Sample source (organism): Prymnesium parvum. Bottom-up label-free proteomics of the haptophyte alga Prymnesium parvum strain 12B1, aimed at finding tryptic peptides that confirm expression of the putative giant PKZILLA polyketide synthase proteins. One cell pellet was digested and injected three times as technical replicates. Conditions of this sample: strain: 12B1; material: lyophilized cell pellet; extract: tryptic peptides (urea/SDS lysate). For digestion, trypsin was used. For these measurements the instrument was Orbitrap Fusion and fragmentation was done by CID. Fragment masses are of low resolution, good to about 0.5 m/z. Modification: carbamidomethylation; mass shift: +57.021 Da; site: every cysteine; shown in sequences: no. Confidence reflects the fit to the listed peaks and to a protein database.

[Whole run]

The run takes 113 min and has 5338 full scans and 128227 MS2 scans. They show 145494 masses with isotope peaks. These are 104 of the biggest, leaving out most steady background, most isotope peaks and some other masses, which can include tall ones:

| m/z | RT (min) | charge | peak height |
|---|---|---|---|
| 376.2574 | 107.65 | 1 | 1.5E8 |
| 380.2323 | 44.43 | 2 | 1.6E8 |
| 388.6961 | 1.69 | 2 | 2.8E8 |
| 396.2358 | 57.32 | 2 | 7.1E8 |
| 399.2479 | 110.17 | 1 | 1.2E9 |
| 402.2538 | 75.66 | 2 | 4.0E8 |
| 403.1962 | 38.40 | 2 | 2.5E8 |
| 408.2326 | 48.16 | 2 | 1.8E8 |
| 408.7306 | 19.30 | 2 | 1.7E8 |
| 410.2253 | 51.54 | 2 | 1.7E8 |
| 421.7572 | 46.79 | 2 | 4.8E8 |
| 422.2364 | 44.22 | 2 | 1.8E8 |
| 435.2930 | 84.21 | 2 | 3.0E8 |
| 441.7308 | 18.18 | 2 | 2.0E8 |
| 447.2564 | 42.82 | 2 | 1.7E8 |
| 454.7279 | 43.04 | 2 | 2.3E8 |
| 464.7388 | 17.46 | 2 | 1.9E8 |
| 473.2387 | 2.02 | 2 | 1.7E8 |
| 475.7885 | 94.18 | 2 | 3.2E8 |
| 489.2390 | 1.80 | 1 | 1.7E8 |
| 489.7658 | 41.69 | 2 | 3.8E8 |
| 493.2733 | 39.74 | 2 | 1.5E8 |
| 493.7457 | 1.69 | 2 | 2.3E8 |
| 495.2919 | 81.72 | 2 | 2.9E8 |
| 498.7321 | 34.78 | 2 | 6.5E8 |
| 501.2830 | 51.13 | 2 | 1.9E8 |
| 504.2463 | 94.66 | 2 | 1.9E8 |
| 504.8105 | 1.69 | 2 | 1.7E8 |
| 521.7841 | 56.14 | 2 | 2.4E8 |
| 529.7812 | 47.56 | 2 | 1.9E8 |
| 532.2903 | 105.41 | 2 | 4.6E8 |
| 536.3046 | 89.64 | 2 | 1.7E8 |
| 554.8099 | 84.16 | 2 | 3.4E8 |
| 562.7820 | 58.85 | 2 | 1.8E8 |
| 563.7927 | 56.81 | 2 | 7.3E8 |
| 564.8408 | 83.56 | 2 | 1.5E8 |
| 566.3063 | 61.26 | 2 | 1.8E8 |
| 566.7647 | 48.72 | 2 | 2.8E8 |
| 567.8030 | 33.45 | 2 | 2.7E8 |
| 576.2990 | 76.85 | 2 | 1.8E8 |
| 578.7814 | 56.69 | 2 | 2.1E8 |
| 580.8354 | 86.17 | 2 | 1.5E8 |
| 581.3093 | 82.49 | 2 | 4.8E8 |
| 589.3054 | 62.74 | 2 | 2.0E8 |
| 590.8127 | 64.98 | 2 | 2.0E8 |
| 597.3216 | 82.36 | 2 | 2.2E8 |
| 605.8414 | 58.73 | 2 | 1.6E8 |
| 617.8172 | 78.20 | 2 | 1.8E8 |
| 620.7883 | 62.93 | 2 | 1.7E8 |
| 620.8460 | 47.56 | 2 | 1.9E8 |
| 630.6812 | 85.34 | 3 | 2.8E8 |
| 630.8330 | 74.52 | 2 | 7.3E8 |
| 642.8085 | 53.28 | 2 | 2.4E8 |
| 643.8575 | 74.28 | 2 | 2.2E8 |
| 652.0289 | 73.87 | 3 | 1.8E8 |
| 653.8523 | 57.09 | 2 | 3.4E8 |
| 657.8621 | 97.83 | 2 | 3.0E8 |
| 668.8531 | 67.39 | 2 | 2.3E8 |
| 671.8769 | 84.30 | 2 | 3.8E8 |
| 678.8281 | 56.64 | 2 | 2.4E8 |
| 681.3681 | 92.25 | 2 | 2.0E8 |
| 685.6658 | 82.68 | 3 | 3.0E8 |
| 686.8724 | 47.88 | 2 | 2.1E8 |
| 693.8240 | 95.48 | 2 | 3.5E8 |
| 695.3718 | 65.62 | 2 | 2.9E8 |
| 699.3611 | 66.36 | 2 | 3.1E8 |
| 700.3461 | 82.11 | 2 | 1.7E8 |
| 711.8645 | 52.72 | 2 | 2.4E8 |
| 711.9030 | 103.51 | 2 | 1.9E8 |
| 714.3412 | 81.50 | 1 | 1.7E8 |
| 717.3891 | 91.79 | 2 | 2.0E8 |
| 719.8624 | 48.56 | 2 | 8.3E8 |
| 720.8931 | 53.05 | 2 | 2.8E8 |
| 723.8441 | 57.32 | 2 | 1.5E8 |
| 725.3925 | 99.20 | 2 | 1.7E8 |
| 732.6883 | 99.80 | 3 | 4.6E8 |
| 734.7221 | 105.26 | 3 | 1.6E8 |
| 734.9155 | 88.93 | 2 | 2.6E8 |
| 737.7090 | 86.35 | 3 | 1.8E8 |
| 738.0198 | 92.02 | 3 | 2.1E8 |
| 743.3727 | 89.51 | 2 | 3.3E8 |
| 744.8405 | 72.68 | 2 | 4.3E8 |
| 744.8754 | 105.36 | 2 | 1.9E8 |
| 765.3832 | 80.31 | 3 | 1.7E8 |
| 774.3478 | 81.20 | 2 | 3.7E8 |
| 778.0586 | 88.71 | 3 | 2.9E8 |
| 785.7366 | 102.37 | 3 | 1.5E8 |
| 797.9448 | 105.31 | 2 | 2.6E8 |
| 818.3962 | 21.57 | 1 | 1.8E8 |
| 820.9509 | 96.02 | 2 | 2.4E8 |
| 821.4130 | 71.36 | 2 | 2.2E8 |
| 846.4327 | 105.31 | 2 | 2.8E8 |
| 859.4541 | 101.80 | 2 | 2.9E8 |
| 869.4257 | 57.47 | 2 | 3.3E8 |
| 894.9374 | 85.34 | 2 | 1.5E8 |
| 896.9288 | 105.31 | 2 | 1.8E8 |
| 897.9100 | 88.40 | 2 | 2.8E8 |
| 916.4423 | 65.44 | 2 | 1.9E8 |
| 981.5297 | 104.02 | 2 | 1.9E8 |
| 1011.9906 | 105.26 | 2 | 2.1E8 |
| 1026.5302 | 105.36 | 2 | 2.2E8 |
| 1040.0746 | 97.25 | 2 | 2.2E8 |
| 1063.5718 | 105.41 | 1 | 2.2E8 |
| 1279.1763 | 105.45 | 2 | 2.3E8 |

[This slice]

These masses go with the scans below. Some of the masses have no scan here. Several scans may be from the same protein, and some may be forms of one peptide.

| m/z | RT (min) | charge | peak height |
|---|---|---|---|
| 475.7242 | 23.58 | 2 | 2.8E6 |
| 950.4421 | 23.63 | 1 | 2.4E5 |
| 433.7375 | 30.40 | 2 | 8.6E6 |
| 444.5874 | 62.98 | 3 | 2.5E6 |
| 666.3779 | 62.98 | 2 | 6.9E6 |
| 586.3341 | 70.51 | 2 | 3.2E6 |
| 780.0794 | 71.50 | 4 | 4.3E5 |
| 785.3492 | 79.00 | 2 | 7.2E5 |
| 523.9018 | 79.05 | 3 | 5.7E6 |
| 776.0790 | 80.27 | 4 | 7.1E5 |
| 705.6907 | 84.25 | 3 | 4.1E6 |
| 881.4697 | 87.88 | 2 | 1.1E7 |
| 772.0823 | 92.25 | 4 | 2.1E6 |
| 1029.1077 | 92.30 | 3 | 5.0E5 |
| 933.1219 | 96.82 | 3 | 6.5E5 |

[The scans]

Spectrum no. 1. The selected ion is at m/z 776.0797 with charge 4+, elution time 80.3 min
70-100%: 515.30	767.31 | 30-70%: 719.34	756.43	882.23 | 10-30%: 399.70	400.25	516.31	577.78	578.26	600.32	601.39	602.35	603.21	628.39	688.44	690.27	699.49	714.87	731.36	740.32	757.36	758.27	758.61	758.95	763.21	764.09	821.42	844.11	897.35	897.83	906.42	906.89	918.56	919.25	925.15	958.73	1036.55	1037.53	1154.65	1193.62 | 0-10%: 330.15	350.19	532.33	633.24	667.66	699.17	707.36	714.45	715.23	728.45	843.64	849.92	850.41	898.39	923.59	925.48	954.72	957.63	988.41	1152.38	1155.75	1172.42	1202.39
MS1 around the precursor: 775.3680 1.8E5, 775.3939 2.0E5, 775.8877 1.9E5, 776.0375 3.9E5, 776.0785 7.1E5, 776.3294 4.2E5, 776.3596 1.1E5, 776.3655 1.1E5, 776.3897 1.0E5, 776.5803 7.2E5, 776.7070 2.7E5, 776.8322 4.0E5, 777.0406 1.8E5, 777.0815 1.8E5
Peak annotations:
400.25,y3
602.35,y5
699.49,y6
728.45,y12++
906.42,y15++
882.23,y22+++
330.15,b3
688.44,b6
767.31,b13++
1152.38,b19++
Leading candidate: DLTQDDEDDEDEIIEEHM(+15.99)DVPAMKPR
Confidence: probable
From: Cyclic nucleotide-binding domain-containing protein (AB1Y20_006980, A0AB34J013)

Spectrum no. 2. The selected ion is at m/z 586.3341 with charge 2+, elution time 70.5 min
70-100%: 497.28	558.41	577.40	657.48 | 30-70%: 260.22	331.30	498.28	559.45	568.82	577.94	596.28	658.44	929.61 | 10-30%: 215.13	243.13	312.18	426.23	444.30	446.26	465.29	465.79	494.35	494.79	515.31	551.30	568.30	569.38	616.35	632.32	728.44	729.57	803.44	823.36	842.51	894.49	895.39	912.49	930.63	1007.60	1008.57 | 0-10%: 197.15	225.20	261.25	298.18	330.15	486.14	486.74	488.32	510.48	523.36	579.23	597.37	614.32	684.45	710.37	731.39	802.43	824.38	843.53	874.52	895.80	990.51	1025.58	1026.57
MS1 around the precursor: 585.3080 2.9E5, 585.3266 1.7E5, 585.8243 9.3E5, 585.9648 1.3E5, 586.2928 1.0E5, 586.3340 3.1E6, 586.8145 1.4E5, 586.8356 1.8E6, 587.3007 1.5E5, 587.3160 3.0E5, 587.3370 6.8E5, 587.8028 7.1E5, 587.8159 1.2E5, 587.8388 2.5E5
Peak annotations:
260.22,y2
331.30,y3
558.41,y5
657.48,y6
842.51,y8
929.61,y9
465.29,y9++
243.13,b2
330.15,b3
515.31,b5
614.32,b6
912.49,b9
1025.58,b10
225.20,b2-H2O
312.18,b3-H2O
426.23,b4-H2O
497.28,b5-H2O
596.28,b6-H2O
710.37,b7-H2O
894.49,b9-H2O
1007.60,b10-H2O
215.13,a2
444.30,b4 or y4
728.44,b7 or y7
577.40,prec-H2O++
498.28,b5-H2O isotope
559.45,y5 isotope
658.44,y6 isotope
843.53,y8 isotope
895.39,b9-H2O isotope
930.63,y9 isotope
1026.57,b10 isotope
Leading candidate: ELSNAVNLAIK
Confidence: secure
From: Cyclic nucleotide-binding domain-containing protein (AB1Y20_006980, A0AB34J013)

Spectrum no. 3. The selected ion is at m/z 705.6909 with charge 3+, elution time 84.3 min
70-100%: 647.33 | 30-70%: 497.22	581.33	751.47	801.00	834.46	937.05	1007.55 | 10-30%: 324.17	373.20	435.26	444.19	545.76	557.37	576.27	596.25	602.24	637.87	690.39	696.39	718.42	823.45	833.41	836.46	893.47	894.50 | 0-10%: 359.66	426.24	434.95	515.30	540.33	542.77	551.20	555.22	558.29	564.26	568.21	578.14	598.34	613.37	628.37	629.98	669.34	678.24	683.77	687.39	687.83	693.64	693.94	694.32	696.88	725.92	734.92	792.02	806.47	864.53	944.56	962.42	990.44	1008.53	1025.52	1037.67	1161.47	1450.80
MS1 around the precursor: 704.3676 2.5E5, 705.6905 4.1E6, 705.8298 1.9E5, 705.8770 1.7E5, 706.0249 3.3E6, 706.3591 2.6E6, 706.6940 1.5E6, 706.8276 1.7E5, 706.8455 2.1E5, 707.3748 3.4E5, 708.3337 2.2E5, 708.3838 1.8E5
Relative to scan 2, the neutral mass is about 943.40 Da heavier. Shared peaks include scan 2's b5 and b10. Shifted by that mass, divided by the ion's charge: scan 2's y9++ to 937.05 (y17++ here).
Peak annotations:
435.26,y3
647.33,y5
324.17,y5++
718.42,y6
359.66,y6++
833.41,y7
962.42,y8
545.76,y9++
602.24,y10++
637.87,y11++
694.32,y12++
751.47,y13++
801.00,y14++
836.46,y15++
893.47,y16++
937.05,y17++
444.19,b4
515.30,b5
1025.52,b10
734.92,b14++
792.02,y14-H2O++
426.24,b4-H2O
497.22,b5-H2O
823.45,b8-H2O
894.50,b9-H2O
1007.55,b10-H2O
690.39,b13-H2O++
1450.80,b14-H2O
725.92,b14-H2O++
596.25,y16+++ or b6-H2O
Leading candidate: ELSNAVNLAIKEDAPDPYR
Confidence: secure
From: Cyclic nucleotide-binding domain-containing protein (AB1Y20_006980, A0AB34J013)

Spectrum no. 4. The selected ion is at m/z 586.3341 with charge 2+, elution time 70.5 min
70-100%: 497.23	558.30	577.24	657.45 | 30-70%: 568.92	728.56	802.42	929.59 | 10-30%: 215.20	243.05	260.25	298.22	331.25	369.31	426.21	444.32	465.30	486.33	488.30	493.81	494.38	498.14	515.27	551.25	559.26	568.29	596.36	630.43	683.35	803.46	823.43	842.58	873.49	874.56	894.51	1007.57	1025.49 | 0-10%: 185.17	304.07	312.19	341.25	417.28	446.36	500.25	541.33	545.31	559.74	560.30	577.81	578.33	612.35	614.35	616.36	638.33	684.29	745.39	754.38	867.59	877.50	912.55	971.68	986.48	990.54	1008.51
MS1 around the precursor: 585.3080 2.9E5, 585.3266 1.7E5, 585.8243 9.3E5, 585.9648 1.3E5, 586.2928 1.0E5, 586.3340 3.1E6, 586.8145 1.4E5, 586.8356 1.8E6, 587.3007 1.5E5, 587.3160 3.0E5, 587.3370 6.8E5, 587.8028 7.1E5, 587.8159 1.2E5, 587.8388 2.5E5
The same precursor as scan 2 and at about the same time. Recurring here: scan 2's b6, y2, y3, y5, y6, y8, y9 and y9++.
Peak annotations:
260.25,y2
331.25,y3
558.30,y5
657.45,y6
728.56,y7
842.58,y8
929.59,y9
465.30,y9++
243.05,b2
515.27,b5
614.35,b6
541.33,y5-NH3
312.19,b3-H2O
426.21,b4-H2O
497.23,b5-H2O
596.36,b6-H2O
823.43,b8-H2O
894.51,b9-H2O
1007.57,b10-H2O
215.20,a2
444.32,y4 or b4
577.24,prec-H2O++
498.14,b5-H2O isotope
559.26,y5 isotope
Leading candidate: ELSNAVNLAIK
Confidence: secure
From: Cyclic nucleotide-binding domain-containing protein (AB1Y20_006980, A0AB34J013)

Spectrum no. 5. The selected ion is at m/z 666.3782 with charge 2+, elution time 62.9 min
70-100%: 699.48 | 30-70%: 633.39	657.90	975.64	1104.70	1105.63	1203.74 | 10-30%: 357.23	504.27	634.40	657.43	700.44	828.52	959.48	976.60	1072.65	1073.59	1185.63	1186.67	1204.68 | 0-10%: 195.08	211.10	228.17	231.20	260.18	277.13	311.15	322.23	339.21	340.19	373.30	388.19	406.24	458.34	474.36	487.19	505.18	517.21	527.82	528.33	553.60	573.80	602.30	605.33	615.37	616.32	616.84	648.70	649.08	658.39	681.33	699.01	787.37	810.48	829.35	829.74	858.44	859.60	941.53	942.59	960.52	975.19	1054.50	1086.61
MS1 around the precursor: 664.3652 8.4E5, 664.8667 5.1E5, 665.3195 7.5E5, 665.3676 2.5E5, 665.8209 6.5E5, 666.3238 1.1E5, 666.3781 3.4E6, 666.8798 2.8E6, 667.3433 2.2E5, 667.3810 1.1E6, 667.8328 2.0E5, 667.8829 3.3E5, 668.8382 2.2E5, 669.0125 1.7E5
Peak annotations:
260.18,y2
373.30,y3
474.36,y4
699.48,y7
828.52,y8
975.64,y9
1104.70,y10
1203.74,y11
228.17,b2
357.23,b3
504.27,b4
633.39,b5
787.37,b7
858.44,b8
959.48,b9
1072.65,b10
1185.63,b11
528.33,y5-NH3
810.48,y8-H2O
1086.61,y10-H2O
211.10,b2-NH3
339.21,b3-H2O
487.19,b4-NH3
615.37,b5-H2O
941.53,b9-H2O
1054.50,b10-H2O
605.33,a5
657.43,prec-H2O++
634.40,b5 isotope
700.44,y7 isotope
829.35,y8 isotope
960.52,b9 isotope
976.60,y9 isotope
1073.59,b10 isotope
1105.63,y10 isotope
1204.68,y11 isotope
Leading candidate: KVEFEPGATIIK
Confidence: secure
From: Cyclic nucleotide-binding domain-containing protein (AB1Y20_006980, A0AB34J013)

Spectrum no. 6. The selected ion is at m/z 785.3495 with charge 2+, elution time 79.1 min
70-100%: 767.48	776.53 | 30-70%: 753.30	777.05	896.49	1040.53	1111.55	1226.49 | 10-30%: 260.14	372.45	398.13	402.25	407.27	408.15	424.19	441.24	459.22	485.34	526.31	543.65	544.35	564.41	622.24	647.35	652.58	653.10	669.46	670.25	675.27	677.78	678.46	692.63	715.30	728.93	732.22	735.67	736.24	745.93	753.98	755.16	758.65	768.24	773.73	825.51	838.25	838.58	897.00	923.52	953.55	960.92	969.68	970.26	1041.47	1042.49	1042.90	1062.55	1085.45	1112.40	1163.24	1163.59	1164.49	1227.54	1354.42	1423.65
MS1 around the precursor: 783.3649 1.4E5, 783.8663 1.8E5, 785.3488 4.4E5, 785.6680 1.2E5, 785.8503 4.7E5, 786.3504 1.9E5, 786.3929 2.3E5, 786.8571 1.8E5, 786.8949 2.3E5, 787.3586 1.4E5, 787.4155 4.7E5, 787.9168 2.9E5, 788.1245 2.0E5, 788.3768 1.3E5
Peak annotations:
260.14,y2
407.27,y3
544.35,y4
675.27,y5
838.58,y6
953.55,y7
1040.53,y8
1111.55,y9
1226.49,y10
459.22,b4
732.22,b7
1163.59,b10
1423.65,b12
526.31,y4-H2O
441.24,b4-H2O
715.30,b7-NH3
776.53,prec-H2O++
1041.47,y8 isotope
1112.40,y9 isotope
1227.54,y10 isotope
Leading candidate: SQQDASDYMHFLK
Confidence: secure
From: Cyclic nucleotide-binding domain-containing protein (AB1Y20_006980, A0AB34J013)

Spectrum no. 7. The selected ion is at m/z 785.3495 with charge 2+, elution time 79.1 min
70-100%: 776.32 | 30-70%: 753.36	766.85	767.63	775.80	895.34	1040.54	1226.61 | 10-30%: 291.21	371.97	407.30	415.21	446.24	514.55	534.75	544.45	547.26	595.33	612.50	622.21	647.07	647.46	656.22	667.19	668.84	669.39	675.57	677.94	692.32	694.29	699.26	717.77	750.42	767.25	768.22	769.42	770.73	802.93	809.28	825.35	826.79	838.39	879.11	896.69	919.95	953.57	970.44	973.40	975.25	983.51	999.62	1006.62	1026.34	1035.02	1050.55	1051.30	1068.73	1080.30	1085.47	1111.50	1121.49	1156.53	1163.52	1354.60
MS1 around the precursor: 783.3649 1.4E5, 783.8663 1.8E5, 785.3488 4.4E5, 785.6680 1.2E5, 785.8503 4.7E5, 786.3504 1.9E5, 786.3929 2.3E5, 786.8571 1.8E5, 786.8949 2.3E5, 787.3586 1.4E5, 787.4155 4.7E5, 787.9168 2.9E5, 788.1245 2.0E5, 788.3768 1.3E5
Same precursor as scan 6 and at about the same time. The peaks in common include that scan's y3, y4, y5, y6, y7, y8, y9 and y10.
Peak annotations:
407.30,y3
544.45,y4
675.57,y5
838.39,y6
953.57,y7
1040.54,y8
1111.50,y9
1226.61,y10
1354.60,y11
677.94,y11++
895.34,b8
1026.34,b9
1163.52,b10
776.32,prec-H2O++
Leading candidate: SQQDASDYMHFLK
Confidence: secure
From: Cyclic nucleotide-binding domain-containing protein (AB1Y20_006980, A0AB34J013)

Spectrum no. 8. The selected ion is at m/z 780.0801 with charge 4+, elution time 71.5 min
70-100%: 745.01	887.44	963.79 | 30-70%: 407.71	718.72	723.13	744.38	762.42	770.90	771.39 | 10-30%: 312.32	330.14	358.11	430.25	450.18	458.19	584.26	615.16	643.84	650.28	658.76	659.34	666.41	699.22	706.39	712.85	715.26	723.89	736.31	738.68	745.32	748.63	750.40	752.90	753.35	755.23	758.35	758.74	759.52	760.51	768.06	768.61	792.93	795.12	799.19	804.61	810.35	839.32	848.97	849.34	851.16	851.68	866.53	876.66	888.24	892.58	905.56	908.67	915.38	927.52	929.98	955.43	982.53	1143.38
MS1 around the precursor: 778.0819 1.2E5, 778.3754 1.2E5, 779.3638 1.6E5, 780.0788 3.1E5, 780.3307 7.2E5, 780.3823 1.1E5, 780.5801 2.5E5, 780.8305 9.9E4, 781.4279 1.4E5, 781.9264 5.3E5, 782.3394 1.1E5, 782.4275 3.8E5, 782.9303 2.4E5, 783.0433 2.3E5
Against scan 1, this peptide measures about 16.00 Da heavier. The peaks in common include scan 1's b3. Shifted by that mass, divided by the ion's charge: scan 1's y6 to 715.26, y22+++ to 887.44.
Peak annotations:
715.26,y6
407.71,y7++
792.93,y13++
887.44,y22+++
963.79,y24+++
330.14,b3
458.19,b4
915.38,b8-NH3
849.34,y14++ or y21+++
Leading candidate: DLTQDDEDDEDEIIEEHM(+15.99)DVPAM(+15.99)KPR
Confidence: probable
From: Cyclic nucleotide-binding domain-containing protein (AB1Y20_006980, A0AB34J013)

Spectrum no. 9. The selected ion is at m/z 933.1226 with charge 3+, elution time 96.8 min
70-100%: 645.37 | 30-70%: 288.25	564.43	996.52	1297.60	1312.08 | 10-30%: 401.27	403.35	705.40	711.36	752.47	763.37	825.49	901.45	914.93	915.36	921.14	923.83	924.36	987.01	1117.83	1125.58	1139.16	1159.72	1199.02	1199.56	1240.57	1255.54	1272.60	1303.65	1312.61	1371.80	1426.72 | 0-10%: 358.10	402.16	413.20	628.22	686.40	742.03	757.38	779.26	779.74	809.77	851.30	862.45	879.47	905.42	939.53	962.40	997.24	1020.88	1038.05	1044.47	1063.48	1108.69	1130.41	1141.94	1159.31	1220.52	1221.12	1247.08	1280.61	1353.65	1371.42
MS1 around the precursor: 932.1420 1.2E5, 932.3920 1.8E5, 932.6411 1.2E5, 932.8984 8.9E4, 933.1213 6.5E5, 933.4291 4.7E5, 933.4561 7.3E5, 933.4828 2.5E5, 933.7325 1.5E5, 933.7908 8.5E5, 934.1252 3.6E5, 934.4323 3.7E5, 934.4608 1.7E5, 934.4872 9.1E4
Peak annotations:
288.25,y2
401.27,y3
564.43,y4
711.36,y5
825.49,y6
413.20,y6++
939.53,y7
996.52,y8
1125.58,y9
1240.57,y10
1297.60,y11
1426.72,y12
763.37,y13++
1139.16,y20++
1220.52,y21++
358.10,b3
1159.72,b10
1272.60,b11
1371.80,b12
686.40,b12++
779.26,b14++
901.45,b16++
987.01,b18++
1044.47,b19++
1117.83,b20++
1199.02,b21++
1312.08,b23++
1280.61,y11-NH3
915.36,b8-NH3
742.03,b13-H2O++
921.14,b17-H2O++
1247.08,b22-NH3++ or b22-H2O++
1255.54,b22++ or b11-NH3
Leading candidate: EVEYPADKNIIVEGDEGNNFYIIR
Confidence: secure
From: Cyclic nucleotide-binding domain-containing protein (AB1Y20_006980, A0AB34J013)

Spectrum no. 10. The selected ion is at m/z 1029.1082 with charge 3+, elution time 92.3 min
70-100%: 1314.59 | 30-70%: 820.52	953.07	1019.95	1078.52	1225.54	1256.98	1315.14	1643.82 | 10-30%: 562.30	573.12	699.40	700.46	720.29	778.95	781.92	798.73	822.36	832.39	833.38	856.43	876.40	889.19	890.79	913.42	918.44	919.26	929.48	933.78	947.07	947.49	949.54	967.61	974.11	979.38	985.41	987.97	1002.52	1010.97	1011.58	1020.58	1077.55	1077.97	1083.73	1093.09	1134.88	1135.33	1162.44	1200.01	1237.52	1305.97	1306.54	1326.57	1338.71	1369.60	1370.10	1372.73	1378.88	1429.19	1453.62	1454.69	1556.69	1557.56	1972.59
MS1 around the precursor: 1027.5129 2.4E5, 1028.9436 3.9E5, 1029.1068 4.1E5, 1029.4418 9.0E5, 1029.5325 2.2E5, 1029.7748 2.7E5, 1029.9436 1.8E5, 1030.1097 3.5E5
Peak annotations:
699.40,y6
913.42,y8
1019.95,y17++
1077.55,y18++
1134.88,y19++
1200.01,y20++
1256.98,y21++
1314.59,y22++
1378.88,y23++
1429.19,y24++
573.12,b5
953.07,b16++
1369.60,y23-H2O++
Leading candidate: DLTQDDEDDEDEIIEEHMDVPAMKPR
Confidence: secure
From: Cyclic nucleotide-binding domain-containing protein (AB1Y20_006980, A0AB34J013)

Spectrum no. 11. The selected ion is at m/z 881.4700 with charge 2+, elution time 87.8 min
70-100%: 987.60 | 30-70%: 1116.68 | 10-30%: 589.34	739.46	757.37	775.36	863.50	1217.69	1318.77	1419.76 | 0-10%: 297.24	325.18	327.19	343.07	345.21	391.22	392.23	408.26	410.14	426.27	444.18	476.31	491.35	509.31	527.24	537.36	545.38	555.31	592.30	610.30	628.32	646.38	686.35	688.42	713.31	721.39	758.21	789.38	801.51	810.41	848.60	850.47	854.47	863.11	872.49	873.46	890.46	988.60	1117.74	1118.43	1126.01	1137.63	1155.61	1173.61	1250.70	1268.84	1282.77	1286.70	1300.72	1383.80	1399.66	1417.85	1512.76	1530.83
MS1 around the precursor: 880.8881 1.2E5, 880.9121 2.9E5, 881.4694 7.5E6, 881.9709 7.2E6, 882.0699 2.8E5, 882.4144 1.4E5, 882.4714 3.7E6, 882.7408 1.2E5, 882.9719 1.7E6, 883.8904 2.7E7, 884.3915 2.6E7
Peak annotations:
345.21,y3
476.31,y4
589.34,y5
688.42,y6
987.60,y9
1116.68,y10
1217.69,y11
1318.77,y12
1419.76,y13
810.41,y15++
444.18,b5
545.38,b6
646.38,b7
775.36,b8
1173.61,b12
1286.70,b13
1417.85,b14
1530.83,b15
801.51,y15-H2O++
325.18,b4-H2O
426.27,b5-H2O
527.24,b6-H2O
628.32,b7-H2O
757.37,b8-H2O
854.47,b9-H2O
1155.61,b12-H2O
1512.76,b15-H2O
758.21,b8-H2O isotope
988.60,y9 isotope
1117.74,y10 isotope
Leading candidate: AATVTTTEPTTVLMLGR
Confidence: secure
From: Cyclic nucleotide-binding domain-containing protein (AB1Y20_006980, A0AB34J013)

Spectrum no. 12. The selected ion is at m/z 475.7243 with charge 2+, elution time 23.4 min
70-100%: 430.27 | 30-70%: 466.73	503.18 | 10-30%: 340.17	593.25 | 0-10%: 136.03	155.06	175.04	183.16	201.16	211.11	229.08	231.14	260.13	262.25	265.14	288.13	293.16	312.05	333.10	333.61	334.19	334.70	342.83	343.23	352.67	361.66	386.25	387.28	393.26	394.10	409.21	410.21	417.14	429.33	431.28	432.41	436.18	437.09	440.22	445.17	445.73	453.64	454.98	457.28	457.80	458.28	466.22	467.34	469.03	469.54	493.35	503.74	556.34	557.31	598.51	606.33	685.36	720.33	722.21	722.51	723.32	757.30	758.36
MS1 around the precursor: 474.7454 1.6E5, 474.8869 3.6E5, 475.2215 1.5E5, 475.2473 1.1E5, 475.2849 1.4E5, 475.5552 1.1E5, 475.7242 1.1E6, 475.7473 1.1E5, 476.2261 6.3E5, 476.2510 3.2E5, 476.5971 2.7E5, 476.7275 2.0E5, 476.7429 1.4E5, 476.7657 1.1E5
Peak annotations:
262.25,y2
430.27,y4
593.25,y5
722.51,y6
229.08,b2
211.11,b2-H2O
340.17,b3-H2O
503.18,b4-H2O
201.16,a2
466.73,prec-H2O++
136.03,imm. Y
431.28,y4 isotope
723.32,y6 isotope
Leading candidate: EVEYPADK
Confidence: secure
From: Cyclic nucleotide-binding domain-containing protein (AB1Y20_006980, A0AB34J013)

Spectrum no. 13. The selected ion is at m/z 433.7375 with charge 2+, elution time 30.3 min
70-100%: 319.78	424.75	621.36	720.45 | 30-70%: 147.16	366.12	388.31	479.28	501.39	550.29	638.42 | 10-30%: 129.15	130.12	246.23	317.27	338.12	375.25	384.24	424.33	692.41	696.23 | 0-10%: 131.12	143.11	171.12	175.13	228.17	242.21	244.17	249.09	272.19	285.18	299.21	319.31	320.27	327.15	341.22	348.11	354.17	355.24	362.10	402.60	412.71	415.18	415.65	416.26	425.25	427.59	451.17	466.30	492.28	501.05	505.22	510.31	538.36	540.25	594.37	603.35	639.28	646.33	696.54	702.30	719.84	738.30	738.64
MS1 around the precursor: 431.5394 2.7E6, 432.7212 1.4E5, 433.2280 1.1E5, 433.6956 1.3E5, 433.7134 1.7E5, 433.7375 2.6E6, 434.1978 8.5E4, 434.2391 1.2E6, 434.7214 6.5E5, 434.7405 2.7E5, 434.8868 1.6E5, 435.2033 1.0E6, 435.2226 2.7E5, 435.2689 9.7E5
Peak annotations:
147.16,y1
246.23,y2
317.27,y3
388.31,y4
501.39,y5
638.42,y6
319.78,y6++
384.24,y7++
366.12,b3
479.28,b4
550.29,b5
621.36,b6
720.45,b7
129.15,y1-H2O
130.12,y1-NH3
228.17,y2-H2O
299.21,y3-H2O
375.25,y7-H2O++
348.11,b3-H2O
603.35,b6-H2O
702.30,b7-H2O
338.12,a3
692.41,a7
424.75,prec-H2O++
639.28,y6 isotope
Leading candidate: (+42.01)-GEHLAAVK
Confidence: secure
From: Cyclic nucleotide-binding domain-containing protein (AB1Y20_006980, A0AB34J013)

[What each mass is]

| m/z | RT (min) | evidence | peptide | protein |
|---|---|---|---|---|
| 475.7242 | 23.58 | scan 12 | EVEYPADK | Cyclic nucleotide-binding domain-containing protein (A0AB34J013) |
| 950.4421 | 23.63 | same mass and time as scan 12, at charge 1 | EVEYPADK | Cyclic nucleotide-binding domain-containing protein (A0AB34J013) |
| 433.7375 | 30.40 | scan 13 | (+42.01)-GEHLAAVK | Cyclic nucleotide-binding domain-containing protein (A0AB34J013) |
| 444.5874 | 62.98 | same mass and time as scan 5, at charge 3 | KVEFEPGATIIK | Cyclic nucleotide-binding domain-containing protein (A0AB34J013) |
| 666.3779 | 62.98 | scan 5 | KVEFEPGATIIK | Cyclic nucleotide-binding domain-containing protein (A0AB34J013) |
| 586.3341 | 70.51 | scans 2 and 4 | ELSNAVNLAIK | Cyclic nucleotide-binding domain-containing protein (A0AB34J013) |
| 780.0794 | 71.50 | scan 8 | DLTQDDEDDEDEIIEEHM(+15.99)DVPAM(+15.99)KPR | Cyclic nucleotide-binding domain-containing protein (A0AB34J013) |
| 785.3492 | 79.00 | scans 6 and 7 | SQQDASDYMHFLK | Cyclic nucleotide-binding domain-containing protein (A0AB34J013) |
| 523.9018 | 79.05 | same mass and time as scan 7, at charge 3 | SQQDASDYMHFLK | Cyclic nucleotide-binding domain-containing protein (A0AB34J013) |
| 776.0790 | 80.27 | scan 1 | DLTQDDEDDEDEIIEEHM(+15.99)DVPAMKPR | Cyclic nucleotide-binding domain-containing protein (A0AB34J013) |
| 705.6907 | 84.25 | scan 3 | ELSNAVNLAIKEDAPDPYR | Cyclic nucleotide-binding domain-containing protein (A0AB34J013) |
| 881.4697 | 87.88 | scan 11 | AATVTTTEPTTVLMLGR | Cyclic nucleotide-binding domain-containing protein (A0AB34J013) |
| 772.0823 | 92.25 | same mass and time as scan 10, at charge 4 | DLTQDDEDDEDEIIEEHMDVPAMKPR | Cyclic nucleotide-binding domain-containing protein (A0AB34J013) |
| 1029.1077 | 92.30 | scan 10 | DLTQDDEDDEDEIIEEHMDVPAMKPR | Cyclic nucleotide-binding domain-containing protein (A0AB34J013) |
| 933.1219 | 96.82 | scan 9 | EVEYPADKNIIVEGDEGNNFYIIR | Cyclic nucleotide-binding domain-containing protein (A0AB34J013) |

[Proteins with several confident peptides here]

- Scans 1, 2, 3, 4, 5, 6, 7, 8, 9, 10, 11, 12 and 13: 9 peptides of Cyclic nucleotide-binding domain-containing protein (AB1Y20_006980, A0AB34J013). These scans cover residues 2-9, 20-38, 46-71, 130-141, 217-229, 251-274 and 309-325 of its 348 residues.